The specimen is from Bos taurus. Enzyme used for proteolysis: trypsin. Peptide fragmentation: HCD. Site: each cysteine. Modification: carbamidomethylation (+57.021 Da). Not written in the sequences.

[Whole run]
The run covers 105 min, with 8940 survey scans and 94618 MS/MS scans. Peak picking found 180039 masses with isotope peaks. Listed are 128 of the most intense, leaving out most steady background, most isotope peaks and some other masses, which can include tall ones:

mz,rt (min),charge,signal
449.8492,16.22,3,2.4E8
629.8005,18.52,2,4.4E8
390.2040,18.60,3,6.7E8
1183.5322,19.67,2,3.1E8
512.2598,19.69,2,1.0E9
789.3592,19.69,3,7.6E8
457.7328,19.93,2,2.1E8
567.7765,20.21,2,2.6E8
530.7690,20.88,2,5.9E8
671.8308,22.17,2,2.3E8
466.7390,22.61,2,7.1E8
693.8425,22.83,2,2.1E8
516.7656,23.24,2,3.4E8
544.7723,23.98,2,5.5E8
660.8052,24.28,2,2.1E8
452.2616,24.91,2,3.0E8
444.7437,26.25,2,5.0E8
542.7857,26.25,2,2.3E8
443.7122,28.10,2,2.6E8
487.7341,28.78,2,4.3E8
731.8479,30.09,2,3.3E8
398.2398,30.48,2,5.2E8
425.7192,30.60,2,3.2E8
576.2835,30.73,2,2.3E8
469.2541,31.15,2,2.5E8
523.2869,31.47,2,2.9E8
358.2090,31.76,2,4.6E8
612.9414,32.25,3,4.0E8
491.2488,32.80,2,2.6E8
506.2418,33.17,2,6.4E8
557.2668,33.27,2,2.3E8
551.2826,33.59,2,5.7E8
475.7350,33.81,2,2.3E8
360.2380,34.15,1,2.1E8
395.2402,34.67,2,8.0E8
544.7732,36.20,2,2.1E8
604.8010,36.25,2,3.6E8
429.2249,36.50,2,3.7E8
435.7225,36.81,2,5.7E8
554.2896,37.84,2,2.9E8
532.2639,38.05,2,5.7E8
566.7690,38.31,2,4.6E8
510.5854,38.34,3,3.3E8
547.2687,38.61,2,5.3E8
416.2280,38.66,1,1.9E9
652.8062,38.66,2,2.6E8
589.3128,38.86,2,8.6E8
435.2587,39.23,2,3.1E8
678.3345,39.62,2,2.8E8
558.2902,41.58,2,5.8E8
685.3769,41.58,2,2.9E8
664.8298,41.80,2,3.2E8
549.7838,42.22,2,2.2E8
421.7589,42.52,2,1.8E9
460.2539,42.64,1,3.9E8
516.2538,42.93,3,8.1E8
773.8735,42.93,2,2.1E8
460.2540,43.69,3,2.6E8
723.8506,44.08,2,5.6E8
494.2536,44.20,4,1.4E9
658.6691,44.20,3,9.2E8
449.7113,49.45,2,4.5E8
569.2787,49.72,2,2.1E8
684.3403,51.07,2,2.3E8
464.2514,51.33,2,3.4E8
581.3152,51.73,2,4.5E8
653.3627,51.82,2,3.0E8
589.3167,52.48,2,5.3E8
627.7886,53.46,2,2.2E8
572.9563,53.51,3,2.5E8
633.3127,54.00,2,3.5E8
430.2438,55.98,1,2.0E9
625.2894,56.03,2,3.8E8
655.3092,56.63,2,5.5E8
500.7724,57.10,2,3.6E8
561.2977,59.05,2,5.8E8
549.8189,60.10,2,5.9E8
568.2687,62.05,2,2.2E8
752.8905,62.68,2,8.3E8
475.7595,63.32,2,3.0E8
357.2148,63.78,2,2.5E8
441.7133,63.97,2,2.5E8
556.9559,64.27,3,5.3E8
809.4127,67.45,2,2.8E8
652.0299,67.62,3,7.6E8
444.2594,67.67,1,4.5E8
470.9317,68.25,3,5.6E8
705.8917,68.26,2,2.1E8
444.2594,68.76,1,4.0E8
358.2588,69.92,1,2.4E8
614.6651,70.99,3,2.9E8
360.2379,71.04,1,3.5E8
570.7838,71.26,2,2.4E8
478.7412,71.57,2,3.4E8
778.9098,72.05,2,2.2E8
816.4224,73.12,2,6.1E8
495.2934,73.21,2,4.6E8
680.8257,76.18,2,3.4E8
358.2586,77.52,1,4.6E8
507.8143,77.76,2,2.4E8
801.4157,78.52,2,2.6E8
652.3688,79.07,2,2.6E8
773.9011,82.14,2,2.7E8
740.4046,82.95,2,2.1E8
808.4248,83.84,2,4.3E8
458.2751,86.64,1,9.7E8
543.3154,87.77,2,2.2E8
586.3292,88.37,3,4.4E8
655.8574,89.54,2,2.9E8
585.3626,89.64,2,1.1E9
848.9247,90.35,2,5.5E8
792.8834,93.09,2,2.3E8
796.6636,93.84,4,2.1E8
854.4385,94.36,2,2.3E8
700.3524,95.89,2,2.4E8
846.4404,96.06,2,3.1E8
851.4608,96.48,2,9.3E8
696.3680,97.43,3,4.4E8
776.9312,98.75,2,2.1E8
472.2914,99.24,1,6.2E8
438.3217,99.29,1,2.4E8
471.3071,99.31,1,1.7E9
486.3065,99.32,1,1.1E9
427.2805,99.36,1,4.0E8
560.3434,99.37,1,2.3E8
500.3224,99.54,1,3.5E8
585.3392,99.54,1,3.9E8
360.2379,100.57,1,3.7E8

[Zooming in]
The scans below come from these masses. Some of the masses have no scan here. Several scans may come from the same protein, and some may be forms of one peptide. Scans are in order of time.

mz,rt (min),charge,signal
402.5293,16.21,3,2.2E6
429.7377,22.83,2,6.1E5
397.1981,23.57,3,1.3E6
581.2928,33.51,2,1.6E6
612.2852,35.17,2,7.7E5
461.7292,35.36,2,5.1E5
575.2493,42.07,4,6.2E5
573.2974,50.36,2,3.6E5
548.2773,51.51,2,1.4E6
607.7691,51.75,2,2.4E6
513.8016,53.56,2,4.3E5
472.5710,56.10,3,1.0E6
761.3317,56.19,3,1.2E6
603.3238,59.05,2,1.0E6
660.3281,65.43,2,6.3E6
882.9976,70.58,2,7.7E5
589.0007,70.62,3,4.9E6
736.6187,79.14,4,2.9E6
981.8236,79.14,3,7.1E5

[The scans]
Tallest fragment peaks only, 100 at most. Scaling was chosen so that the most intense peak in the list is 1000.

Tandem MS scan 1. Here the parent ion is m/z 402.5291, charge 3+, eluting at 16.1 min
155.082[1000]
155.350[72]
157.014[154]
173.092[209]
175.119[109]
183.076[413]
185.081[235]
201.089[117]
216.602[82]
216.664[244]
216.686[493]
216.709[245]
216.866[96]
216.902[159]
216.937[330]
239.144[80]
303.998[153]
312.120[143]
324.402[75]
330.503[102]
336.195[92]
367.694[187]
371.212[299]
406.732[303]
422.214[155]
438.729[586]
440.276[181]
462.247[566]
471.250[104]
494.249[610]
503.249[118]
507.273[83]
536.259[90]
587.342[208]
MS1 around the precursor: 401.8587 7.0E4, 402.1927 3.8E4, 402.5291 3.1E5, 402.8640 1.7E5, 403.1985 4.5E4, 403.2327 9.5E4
Annotated peaks: 173.092 -> a2; 183.076 -> b2-H2O; 201.089 -> b2; 312.120 -> b3-H2O; 367.694 -> y5^2; 406.732 -> y7-CH4SO^2; 438.729 -> y7^2; 440.276 -> y3; 471.250 -> y8-CH4SO^2; 494.249 -> y8-H2O^2; 503.249 -> y8^2; 587.342 -> y4
Proposed peptide: EAEAAM[+15.9949]FHRK, high, 99%

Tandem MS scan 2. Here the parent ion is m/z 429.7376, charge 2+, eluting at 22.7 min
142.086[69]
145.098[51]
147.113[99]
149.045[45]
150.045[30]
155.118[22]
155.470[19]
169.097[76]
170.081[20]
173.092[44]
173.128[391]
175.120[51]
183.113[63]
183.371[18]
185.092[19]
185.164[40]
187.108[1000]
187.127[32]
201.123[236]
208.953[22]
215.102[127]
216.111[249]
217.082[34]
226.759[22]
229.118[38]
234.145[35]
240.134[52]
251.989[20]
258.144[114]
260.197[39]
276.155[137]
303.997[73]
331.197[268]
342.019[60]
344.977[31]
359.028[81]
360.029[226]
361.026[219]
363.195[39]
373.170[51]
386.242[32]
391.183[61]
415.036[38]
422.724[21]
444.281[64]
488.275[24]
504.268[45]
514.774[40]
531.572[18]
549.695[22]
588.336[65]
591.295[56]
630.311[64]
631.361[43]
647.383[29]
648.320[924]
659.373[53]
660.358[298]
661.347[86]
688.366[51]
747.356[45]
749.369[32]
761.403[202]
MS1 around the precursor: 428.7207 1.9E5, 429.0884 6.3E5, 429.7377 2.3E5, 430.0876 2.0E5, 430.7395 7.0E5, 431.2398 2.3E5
Annotated peaks: no assignments
Proposed peptide: no reliable match

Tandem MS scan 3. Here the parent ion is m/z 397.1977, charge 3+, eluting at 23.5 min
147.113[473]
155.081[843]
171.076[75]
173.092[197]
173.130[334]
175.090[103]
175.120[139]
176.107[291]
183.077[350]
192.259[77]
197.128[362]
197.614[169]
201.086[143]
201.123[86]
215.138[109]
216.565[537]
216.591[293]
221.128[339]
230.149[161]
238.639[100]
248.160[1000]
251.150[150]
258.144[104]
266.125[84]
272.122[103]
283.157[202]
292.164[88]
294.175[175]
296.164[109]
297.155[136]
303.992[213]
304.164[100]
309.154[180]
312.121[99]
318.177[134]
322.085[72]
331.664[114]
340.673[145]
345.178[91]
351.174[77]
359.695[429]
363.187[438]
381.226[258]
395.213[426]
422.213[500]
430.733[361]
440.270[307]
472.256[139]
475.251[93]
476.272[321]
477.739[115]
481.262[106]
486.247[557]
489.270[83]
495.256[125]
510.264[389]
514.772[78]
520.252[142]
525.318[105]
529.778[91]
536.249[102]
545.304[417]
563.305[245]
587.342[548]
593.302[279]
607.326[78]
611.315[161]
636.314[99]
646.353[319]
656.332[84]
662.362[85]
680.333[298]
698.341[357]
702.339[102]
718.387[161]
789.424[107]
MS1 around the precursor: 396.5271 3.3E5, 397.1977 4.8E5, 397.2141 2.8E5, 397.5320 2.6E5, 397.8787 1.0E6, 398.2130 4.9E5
Against scan 1, the neutral mass is about 15.99 Da lighter. Recurring here: that scan's b2, y3 and y4. Moved by the same mass, divided by the ion's charge: that scan's y5^2 to 359.695, y7^2 to 430.733, y8^2 to 495.256.
Annotated peaks: 147.113 -> y1; 173.092 -> a2; 183.077 -> b2-H2O; 201.086 -> b2; 294.175 -> y4^2; 312.121 -> b3-H2O; 359.695 -> y5^2; 395.213 -> y6^2; 422.213 -> y7-NH3^2; 430.733 -> y7^2; 440.270 -> y3; 486.247 -> y8-H2O^2; 495.256 -> y8^2; 587.342 -> y4; 718.387 -> y5; 789.424 -> y6
Proposed peptide: EAEAAMFHRK, high, 99%

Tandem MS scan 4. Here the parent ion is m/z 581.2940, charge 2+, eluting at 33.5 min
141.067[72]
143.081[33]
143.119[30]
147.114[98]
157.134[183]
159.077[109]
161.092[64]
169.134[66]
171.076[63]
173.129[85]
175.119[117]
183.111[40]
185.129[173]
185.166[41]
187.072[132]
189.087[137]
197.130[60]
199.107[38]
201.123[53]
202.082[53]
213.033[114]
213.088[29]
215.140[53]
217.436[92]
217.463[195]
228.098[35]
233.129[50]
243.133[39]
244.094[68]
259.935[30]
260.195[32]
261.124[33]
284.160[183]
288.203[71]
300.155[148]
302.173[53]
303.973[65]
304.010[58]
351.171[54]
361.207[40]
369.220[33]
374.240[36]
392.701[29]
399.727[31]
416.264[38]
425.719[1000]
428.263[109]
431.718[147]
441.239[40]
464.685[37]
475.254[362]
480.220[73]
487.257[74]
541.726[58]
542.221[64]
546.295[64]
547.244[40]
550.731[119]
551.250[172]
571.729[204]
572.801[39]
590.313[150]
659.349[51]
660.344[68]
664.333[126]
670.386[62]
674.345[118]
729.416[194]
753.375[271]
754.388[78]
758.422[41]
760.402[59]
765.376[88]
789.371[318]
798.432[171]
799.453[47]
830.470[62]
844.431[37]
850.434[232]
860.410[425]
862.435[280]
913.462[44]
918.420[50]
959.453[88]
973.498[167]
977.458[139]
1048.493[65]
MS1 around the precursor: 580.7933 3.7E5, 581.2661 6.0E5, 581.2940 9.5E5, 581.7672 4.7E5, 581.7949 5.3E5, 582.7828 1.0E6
Annotated peaks: 147.114 -> y1; 157.134 -> a2; 185.129 -> b2; 300.155 -> b3; 351.171 -> y3; 431.718 -> y8^2; 480.220 -> y4; 551.250 -> y5; 664.333 -> y6; 765.376 -> y7; 798.432 -> y8-CH4SO; 844.431 -> y8-H2O; 862.435 -> y8; 913.462 -> y9-CH4SO; 959.453 -> y9-H2O; 977.458 -> y9; 1048.493 -> y10
Proposed peptide: IADPTLAEM[+15.9949]GK, high, 99%

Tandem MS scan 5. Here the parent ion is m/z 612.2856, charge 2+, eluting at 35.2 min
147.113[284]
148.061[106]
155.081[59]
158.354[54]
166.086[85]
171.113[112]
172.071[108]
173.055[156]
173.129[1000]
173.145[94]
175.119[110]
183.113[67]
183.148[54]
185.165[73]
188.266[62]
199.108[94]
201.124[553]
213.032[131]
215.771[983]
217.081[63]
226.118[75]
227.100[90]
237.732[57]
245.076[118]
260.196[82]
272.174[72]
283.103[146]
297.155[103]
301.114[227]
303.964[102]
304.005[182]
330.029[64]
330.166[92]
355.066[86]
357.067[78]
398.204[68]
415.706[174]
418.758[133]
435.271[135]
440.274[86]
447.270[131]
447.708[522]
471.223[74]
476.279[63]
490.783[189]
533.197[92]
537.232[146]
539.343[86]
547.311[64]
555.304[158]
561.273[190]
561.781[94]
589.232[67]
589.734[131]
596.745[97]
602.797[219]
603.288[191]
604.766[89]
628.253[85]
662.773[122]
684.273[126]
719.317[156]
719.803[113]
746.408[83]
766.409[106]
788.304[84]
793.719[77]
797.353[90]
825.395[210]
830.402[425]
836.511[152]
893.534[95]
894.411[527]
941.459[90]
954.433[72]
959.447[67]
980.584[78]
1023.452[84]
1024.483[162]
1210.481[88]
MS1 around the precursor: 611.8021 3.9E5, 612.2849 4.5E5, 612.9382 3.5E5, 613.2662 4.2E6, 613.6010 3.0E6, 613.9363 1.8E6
Annotated peaks: 147.113 -> y1; 173.129 -> a2; 183.113 -> b2-H2O; 201.124 -> b2; 330.166 -> b3; 415.706 -> y7-CH4SO^2; 447.708 -> y7^2; 537.232 -> y4; 603.288 -> parent-H2O^2; 684.273 -> y5; 797.353 -> y6; 894.411 -> y7; 959.447 -> y8-CH4SO; 1023.452 -> y8
Proposed peptide: SLEPLM[+15.9949]EM[+15.9949]NK, high, 99%

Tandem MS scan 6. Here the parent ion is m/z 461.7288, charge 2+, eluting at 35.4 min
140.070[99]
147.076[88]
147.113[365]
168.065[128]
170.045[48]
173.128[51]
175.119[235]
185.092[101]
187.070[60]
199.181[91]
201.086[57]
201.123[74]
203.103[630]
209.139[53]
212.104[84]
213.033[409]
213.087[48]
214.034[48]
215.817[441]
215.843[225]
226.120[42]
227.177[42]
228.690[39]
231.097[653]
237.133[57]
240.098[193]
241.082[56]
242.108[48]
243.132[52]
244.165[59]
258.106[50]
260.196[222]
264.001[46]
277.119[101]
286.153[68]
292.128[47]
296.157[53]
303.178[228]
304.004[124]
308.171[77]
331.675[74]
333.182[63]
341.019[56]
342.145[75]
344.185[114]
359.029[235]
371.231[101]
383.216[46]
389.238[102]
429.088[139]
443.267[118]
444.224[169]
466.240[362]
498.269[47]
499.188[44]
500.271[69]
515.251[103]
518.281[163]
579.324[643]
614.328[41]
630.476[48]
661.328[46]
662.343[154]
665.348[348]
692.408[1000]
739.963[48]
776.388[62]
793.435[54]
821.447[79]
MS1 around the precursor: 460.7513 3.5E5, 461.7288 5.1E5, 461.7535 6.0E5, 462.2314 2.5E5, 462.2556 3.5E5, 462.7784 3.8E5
Annotated peaks: 147.113 -> y1; 240.098 -> b2-H2O; 241.082 -> b2-NH3; 258.106 -> b2; 260.196 -> y2; 333.182 -> y5^2; 371.231 -> y3-H2O; 389.238 -> y3; 500.271 -> y4-H2O; 518.281 -> y4; 665.348 -> y5; 776.388 -> y6-NH3
Proposed peptide: EQFEELK, fairly high, 90% / EQFEEIK, very low, 5%

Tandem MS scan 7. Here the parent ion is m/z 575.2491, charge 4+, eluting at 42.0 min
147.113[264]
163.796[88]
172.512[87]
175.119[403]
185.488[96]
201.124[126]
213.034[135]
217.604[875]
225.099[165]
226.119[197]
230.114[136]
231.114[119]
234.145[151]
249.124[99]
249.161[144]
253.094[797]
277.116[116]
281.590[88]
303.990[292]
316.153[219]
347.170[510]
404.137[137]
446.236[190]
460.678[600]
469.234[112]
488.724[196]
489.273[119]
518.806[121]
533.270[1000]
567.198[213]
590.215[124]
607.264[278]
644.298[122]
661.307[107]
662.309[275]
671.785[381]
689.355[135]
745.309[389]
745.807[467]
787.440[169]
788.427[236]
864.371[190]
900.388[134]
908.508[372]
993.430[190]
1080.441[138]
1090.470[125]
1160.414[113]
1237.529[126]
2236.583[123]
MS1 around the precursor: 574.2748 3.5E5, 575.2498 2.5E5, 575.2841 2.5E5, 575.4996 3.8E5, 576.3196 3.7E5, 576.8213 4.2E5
Annotated peaks: 175.119 -> y1; 225.099 -> a2; 253.094 -> b2; 316.153 -> internal ESV; 347.170 -> y3; 446.236 -> y4; 533.270 -> y5; 590.215 -> internal PTDEM[+15.9949]; 607.264 -> b11^2; 644.298 -> y6-H2O; 662.309 -> y6; 671.785 -> b12^2; 745.309 -> b13^2; 745.807 -> b13^2 isotope; 900.388 -> b8; 1237.529 -> y11-CH4SO
Proposed peptide: DHPDLQGHPTDEM[+15.9949]FESVGDR, high, 99%

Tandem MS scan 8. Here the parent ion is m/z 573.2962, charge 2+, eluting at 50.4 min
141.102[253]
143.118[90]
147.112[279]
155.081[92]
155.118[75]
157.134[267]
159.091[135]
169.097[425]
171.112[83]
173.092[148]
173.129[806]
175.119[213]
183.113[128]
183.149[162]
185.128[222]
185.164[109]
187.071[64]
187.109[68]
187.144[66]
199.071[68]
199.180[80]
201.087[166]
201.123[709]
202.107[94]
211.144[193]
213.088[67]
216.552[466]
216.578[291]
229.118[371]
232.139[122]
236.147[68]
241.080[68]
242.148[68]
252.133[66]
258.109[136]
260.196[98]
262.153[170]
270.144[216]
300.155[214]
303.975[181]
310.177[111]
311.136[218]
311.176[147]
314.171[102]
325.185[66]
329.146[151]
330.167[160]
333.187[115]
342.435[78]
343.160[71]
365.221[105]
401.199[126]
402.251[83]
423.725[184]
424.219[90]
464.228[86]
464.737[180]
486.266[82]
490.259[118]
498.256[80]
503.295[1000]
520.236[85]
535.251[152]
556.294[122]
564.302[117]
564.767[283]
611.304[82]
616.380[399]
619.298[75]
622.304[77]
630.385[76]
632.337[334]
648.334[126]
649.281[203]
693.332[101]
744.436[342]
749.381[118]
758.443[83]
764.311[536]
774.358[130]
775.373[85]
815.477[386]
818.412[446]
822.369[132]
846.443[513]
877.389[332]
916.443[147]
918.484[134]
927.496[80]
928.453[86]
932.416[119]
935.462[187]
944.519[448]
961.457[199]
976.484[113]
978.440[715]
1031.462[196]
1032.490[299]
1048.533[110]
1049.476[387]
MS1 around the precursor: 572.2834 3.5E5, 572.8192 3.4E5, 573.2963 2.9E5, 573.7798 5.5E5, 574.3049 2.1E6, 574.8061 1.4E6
Compared with scan 4, this peptide measures about 16.00 Da lighter. Recurring here: scan 4's b2, b3 and y1. Shifted by that mass, divided by the ion's charge: scan 4's y5 to 535.251, y6 to 648.334, y7 to 749.381, y8 to 846.443, y8^2 to 423.725.
Annotated peaks: 147.112 -> y1; 157.134 -> a2; 185.128 -> b2; 187.109 -> y2-NH3; 300.155 -> b3; 423.725 -> y8^2; 498.256 -> b5; 535.251 -> y5; 564.302 -> parent-H2O^2; 648.334 -> y6; 749.381 -> y7; 846.443 -> y8; 961.457 -> y9; 1032.490 -> y10
Proposed peptide: IADPTLAEMGK, fairly high, 90%
Probably co-isolated: SLEAQITQVR [z=2] - 175.119 -> y1; 201.123 -> b2; 330.167 -> b3; 401.199 -> b4; 503.295 -> y4; 616.380 -> y5; 744.436 -> y6; 815.477 -> y7; 944.519 -> y8

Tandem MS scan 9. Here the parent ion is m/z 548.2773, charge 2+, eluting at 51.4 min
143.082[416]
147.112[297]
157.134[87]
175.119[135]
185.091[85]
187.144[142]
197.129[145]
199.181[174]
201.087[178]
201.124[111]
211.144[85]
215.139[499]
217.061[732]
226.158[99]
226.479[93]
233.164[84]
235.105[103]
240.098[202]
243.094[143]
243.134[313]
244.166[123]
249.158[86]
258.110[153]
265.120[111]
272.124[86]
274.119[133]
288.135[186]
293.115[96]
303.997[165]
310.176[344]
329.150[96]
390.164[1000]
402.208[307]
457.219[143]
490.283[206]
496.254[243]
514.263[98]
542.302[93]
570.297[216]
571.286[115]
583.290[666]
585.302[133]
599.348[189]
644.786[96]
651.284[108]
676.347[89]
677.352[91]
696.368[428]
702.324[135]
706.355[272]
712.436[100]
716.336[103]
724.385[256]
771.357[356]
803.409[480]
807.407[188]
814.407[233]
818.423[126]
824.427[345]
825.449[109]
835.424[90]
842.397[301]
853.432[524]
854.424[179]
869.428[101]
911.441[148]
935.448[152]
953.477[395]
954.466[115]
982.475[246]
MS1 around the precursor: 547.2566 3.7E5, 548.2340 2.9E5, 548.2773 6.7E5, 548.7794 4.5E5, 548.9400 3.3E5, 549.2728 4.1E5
Annotated peaks: 143.082 -> b2; 147.112 -> y1; 272.124 -> b3; 310.176 -> y2; 496.254 -> y3; 583.290 -> y4; 696.368 -> y5; 807.407 -> y6-NH3; 824.427 -> y6; 935.448 -> y7-H2O; 953.477 -> y7
Proposed peptide: AAEQISWYK, high, 99%

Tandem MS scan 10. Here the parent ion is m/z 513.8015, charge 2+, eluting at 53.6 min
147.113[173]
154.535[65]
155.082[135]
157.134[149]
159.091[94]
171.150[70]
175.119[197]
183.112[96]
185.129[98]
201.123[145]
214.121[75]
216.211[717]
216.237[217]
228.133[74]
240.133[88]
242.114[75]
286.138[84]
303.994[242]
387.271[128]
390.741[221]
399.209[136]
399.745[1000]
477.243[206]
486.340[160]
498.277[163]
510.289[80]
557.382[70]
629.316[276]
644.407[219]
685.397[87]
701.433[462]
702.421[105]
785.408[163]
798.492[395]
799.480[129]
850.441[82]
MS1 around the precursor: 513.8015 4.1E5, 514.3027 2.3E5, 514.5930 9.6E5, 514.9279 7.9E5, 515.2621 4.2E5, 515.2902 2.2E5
Annotated peaks: 155.082 -> internal PG; 175.119 -> y1; 201.123 -> a2; 242.114 -> internal PGS; 387.271 -> y3; 390.741 -> y8-H2O^2; 399.745 -> y8^2; 486.340 -> y4; 557.382 -> y5; 644.407 -> y6; 701.433 -> y7; 798.492 -> y8
Proposed peptide: LDPGSAVLVR, high, 99%
Probably co-isolated: LAQSNGWGVMVSHR [z=3] - 185.129 -> b2; 399.209 -> y3; 498.277 -> y4; 629.316 -> y5; 785.408 -> y7

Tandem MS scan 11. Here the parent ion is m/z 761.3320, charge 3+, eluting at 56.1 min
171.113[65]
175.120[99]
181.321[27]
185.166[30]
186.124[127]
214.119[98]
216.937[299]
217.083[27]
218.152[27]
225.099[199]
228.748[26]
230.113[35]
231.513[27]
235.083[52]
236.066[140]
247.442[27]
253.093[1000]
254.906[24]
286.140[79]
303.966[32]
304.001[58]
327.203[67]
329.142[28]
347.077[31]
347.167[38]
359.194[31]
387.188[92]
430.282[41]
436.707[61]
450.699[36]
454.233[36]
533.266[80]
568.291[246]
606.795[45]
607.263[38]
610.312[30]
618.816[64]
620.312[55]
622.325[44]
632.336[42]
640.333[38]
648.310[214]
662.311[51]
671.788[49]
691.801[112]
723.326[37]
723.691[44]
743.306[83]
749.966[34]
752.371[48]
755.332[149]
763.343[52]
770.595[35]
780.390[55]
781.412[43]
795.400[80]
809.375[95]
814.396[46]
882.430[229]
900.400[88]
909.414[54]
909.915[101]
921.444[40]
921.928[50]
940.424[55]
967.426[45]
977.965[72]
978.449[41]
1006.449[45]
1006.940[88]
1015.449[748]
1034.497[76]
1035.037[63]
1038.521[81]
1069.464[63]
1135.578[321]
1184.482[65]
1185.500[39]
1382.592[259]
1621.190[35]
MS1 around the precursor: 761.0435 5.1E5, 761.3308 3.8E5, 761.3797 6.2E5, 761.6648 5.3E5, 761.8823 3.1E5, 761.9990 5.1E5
Relative to scan 7, this peptide measures about 15.99 Da lighter. Shared peaks include that scan's b2, b8, b11^2, b12^2, y1, y3, y5 and y6.
Annotated peaks: 175.120 -> y1; 217.083 -> internal TD; 225.099 -> a2; 235.083 -> b2-H2O; 253.093 -> b2; 347.167 -> y3; 450.699 -> b8^2; 454.233 -> internal PDLQ; 533.266 -> y5; 607.263 -> b11^2; 648.310 -> internal PDLQGH; 662.311 -> y6; 671.788 -> b12^2; 691.801 -> y12^2; 755.332 -> parent-H2O^3; 763.343 -> b7; 809.375 -> y7; 900.400 -> b8; 909.414 -> y16^2; 909.915 -> y16^2 isotope; 940.424 -> y8; 1006.449 -> y18-H2O^2; 1006.940 -> y18-NH3^2; 1015.449 -> y18^2; 1069.464 -> y9; 1184.482 -> y10; 1382.592 -> y12
Proposed peptide: DHPDLQGHPTDEMFESVGDR, high, 99%
Probably co-isolated: LGDTPGVSYSDIAAR [z=2] - 171.113 -> b2; 286.140 -> b3; 387.188 -> b4; 632.336 -> y6; 640.333 -> b7; 795.400 -> y7; 882.430 -> y8; 1038.521 -> y10; 1135.578 -> y11

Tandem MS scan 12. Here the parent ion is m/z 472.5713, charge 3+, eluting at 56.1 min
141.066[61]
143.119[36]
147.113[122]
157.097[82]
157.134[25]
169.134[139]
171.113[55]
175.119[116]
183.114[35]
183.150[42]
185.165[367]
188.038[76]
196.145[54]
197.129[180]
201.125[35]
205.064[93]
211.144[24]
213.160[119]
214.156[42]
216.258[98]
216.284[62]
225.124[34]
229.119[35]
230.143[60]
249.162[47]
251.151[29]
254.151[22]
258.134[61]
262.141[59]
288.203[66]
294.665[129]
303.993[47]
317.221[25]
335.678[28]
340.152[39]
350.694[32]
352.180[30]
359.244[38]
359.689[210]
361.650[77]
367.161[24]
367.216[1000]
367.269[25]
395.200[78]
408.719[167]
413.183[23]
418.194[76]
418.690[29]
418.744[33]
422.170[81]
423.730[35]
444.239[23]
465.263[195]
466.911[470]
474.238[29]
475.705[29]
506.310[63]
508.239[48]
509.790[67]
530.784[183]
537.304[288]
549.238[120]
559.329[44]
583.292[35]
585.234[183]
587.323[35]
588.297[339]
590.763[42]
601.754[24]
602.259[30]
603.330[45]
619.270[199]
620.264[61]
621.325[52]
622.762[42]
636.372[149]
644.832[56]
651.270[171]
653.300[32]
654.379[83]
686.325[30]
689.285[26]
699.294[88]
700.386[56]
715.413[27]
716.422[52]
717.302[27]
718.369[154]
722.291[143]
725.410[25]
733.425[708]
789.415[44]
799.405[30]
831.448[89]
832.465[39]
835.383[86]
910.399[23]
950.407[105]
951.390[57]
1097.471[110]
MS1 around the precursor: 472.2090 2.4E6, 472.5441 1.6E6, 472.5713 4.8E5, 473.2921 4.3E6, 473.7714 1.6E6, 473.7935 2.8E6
Annotated peaks: 175.119 -> y1; 197.129 -> a2; 225.124 -> b2; 230.143 -> y3^2; 294.665 -> y4^2; 340.152 -> b3; 352.180 -> y5^2; 408.719 -> y6^2; 465.263 -> y7^2; 686.325 -> y5-NH3; 799.405 -> y6-NH3
Proposed peptide: [-17.0265]-QLDM[+15.9949]ILDEQRR, fairly high, 90%
Probably co-isolated: LGM[+15.9949]FDLHYCDK [z=3] - 147.113 -> y1; 171.113 -> b2; 262.141 -> y2; 422.170 -> y3; 585.234 -> y4; 722.291 -> y5; 835.383 -> y6; 950.407 -> y7; 1097.471 -> y8

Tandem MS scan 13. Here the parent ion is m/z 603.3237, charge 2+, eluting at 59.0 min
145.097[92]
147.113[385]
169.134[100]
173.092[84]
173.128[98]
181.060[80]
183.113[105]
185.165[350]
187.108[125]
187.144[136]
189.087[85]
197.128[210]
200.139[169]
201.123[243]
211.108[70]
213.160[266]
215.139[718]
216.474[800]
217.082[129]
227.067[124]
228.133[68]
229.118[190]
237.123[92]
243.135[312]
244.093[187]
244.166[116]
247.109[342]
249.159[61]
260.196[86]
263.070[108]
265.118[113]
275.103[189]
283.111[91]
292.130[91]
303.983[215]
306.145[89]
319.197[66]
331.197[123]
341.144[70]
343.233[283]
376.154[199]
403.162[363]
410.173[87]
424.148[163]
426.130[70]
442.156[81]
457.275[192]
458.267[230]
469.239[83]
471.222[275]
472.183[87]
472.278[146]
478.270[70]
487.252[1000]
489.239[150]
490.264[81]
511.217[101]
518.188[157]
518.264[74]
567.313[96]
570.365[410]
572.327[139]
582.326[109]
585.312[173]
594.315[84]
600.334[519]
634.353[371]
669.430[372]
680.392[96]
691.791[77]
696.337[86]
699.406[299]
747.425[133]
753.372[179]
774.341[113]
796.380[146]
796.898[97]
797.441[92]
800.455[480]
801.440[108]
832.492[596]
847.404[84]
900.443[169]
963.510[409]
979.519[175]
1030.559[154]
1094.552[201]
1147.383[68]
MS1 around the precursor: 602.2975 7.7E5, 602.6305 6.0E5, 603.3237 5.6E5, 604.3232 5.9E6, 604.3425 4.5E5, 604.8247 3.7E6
Annotated peaks: 147.113 -> y1; 215.139 -> a2; 243.135 -> b2; 244.093 -> internal GGE; 341.144 -> internal PGGE; 469.239 -> y5-H2O; 487.252 -> y5; 489.239 -> b4-H2O; 582.326 -> y6-H2O; 594.315 -> parent-H2O^2; 600.334 -> y6; 699.406 -> y7; 800.455 -> y8; 963.510 -> y9
Proposed peptide: ELYTVLPGGEK, high, 99%
Probably co-isolated: LDM[+15.9949]YVLNPVK [z=2] - 229.118 -> b2; 343.233 -> y3; 376.154 -> b3; 457.275 -> y4; 570.365 -> y5; 669.430 -> y6; 832.492 -> y7; 1094.552 -> y9

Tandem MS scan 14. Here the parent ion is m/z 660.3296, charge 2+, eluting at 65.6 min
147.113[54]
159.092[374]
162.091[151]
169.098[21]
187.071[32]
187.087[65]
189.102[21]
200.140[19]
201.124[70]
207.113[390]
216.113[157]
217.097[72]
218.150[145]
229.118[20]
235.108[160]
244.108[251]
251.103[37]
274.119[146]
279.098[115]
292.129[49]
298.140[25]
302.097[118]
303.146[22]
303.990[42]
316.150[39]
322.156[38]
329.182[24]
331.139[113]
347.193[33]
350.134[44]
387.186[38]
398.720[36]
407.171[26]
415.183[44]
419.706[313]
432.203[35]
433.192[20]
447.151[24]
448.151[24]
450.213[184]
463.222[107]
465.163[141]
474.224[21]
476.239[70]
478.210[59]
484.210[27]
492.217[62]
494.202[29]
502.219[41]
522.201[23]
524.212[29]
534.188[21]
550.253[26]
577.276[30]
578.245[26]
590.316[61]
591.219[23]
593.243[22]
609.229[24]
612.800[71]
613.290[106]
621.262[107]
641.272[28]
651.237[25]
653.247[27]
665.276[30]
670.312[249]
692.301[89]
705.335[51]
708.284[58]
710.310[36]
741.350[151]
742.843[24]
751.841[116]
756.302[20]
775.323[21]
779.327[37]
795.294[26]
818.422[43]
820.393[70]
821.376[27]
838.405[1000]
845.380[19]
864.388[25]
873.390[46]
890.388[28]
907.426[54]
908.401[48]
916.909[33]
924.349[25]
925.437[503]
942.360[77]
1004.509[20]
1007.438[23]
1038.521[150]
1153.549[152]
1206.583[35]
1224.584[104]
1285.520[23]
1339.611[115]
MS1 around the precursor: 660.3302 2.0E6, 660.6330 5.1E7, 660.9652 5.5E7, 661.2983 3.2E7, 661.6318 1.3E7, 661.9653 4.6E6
Annotated peaks: 147.113 -> y1; 200.140 -> y2-H2O; 201.124 -> y2-NH3; 218.150 -> y2; 298.140 -> b3-H2O; 316.150 -> b3; 329.182 -> y3-H2O; 347.193 -> y3; 387.186 -> b4; 450.213 -> b9-NH3^2; 474.224 -> b5; 613.290 -> b6-NH3; 1004.509 -> y10
Proposed peptide: SDLASRATNGEAK, very low, 35%
Probably co-isolated: FSGWYDADLSPAGHEEAK [z=3] - 235.108 -> b2; 292.129 -> b3; 478.210 -> b4; 641.272 -> b5; 670.312 -> y6; 741.350 -> y7; 756.302 -> b6; 838.405 -> y8; 925.437 -> y9; 942.360 -> b8; 1038.521 -> y10; 1153.549 -> y11; 1224.584 -> y12; 1339.611 -> y13

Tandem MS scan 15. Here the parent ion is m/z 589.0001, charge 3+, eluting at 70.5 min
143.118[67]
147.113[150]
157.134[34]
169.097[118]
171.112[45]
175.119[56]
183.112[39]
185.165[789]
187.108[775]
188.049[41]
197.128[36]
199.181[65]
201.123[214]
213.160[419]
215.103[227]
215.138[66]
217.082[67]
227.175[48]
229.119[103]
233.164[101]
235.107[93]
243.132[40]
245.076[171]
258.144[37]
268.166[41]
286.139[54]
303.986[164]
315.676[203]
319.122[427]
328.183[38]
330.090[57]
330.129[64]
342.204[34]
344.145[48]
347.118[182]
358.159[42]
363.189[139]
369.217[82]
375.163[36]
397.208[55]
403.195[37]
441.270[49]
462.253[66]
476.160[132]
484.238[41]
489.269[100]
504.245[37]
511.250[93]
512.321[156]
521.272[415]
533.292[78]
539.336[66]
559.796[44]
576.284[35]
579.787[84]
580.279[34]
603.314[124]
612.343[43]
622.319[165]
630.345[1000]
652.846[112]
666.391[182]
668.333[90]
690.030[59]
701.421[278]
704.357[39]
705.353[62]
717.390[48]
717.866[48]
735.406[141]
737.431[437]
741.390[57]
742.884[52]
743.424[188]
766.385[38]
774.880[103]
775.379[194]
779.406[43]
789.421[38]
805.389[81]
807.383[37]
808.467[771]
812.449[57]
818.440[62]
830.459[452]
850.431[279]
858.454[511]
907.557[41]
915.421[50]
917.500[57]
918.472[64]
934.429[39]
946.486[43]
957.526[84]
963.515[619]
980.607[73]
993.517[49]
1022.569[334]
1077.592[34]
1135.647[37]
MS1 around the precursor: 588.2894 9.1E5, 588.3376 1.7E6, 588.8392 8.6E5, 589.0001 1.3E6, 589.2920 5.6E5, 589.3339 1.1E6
Annotated peaks: 147.113 -> y1; 169.097 -> b2-NH3; 258.144 -> y2-H2O; 268.166 -> b3-NH3; 286.139 -> internal AVD; 315.676 -> y6^2; 363.189 -> y3; 369.217 -> b8^2; 397.208 -> internal DLPA; 462.253 -> y4; 484.238 -> internal PAVSE; 511.250 -> internal PGAAVD; 512.321 -> b5; 533.292 -> y5; 612.343 -> y6-H2O; 630.345 -> y6; 666.391 -> b7; 737.431 -> b8; 743.424 -> y7; 808.467 -> b9; 858.454 -> y8; 957.526 -> y9; 1022.569 -> b11; 1135.647 -> b12
Proposed peptide: KGVNLPGAAVDLPAVSEK, high, 99%
Probably co-isolated: DLELTDLAER [z=2] - 175.119 -> y1; 229.119 -> b2; 358.159 -> b3; 603.314 -> y5; 704.357 -> y6; 946.486 -> y8

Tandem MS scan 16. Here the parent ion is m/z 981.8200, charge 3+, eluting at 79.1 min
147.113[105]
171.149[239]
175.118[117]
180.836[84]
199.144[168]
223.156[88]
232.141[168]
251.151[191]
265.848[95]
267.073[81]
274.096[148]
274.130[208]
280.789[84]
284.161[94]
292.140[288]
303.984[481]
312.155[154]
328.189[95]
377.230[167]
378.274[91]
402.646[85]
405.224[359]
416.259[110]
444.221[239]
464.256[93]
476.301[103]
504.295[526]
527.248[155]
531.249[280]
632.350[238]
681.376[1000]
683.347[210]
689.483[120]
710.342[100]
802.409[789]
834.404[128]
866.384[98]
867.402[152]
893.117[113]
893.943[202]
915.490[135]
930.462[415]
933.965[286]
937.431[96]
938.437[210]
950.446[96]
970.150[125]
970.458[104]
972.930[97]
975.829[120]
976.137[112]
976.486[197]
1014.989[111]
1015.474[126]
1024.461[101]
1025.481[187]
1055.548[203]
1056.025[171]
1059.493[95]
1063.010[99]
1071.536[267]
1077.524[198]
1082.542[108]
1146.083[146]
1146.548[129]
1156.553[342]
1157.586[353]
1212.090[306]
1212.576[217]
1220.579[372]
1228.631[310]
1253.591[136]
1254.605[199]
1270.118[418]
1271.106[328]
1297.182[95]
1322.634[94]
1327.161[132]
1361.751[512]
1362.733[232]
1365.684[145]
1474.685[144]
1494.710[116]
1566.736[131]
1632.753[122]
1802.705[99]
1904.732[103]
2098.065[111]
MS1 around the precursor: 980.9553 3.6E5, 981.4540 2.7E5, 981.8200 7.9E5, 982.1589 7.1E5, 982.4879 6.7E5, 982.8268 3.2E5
Annotated peaks: 175.118 -> y1; 223.156 -> internal HL-CO; 251.151 -> internal HL; 274.130 -> b3-H2O; 284.161 -> internal SVP; 292.140 -> b3; 377.230 -> a4; 405.224 -> b4; 416.259 -> y3; 504.295 -> b5; 632.350 -> b6; 683.347 -> y13^2; 710.342 -> y14-NH3^2; 802.409 -> y7; 834.404 -> b8; 893.943 -> b17^2; 915.490 -> y8; 930.462 -> y26^3; 933.965 -> y17^2; 970.458 -> b19-H2O^2; 975.829 -> parent-H2O^3; 976.137 -> parent-NH3^3; 1014.989 -> b20^2; 1063.010 -> b21-NH3^2; 1071.536 -> b21^2; 1077.524 -> b11; 1082.542 -> y10-H2O; 1156.553 -> y22^2; 1157.586 -> y11; 1212.090 -> y23-NH3^2; 1220.579 -> y23^2; 1228.631 -> y12; 1270.118 -> y24^2; 1365.684 -> y13
Proposed peptide: GPHLVQSDGSVPFWAHAGNAIPSSDQIR, fairly high, 90%

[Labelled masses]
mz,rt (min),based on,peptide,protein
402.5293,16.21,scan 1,EAEAAM[+15.9949]FHRK,PKM
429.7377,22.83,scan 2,no label,-
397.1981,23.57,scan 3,EAEAAMFHRK,PKM
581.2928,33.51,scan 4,IADPTLAEM[+15.9949]GK,PDXDC1
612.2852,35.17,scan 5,SLEPLM[+15.9949]EM[+15.9949]NK,DLG2
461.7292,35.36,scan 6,EQFEELK,RBSN
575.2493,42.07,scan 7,DHPDLQGHPTDEM[+15.9949]FESVGDR,LMAN1
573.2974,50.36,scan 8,IADPTLAEMGK,PDXDC1
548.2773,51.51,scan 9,AAEQISWYK,ACSS3
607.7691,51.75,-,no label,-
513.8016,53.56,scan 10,LDPGSAVLVR,RIMS1
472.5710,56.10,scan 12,[-17.0265]-QLDM[+15.9949]ILDEQRR,LMAN1
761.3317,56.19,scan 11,DHPDLQGHPTDEMFESVGDR,LMAN1
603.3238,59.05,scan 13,ELYTVLPGGEK,FBXL16
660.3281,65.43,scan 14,SDLASRATNGEAK (only a guess),"RBSN, if the peptide is right"
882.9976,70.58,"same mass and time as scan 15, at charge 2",KGVNLPGAAVDLPAVSEK,PKM
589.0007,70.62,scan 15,KGVNLPGAAVDLPAVSEK,PKM
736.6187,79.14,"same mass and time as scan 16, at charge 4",GPHLVQSDGSVPFWAHAGNAIPSSDQIR,LMAN1
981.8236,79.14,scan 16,GPHLVQSDGSVPFWAHAGNAIPSSDQIR,LMAN1

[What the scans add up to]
- Scans 1, 3 and 15: 2 peptides of Pyruvate kinase (PKM, A0AAA9RXQ2). These scans cover residues 207-224 and 384-393 of its 531 residues.
- Scans 7, 11, 12 and 16: 3 peptides of Lectin, mannose binding 1 (LMAN1, F1ME46). These scans cover residues 112-139, 368-387 and 409-419 of its 568 residues.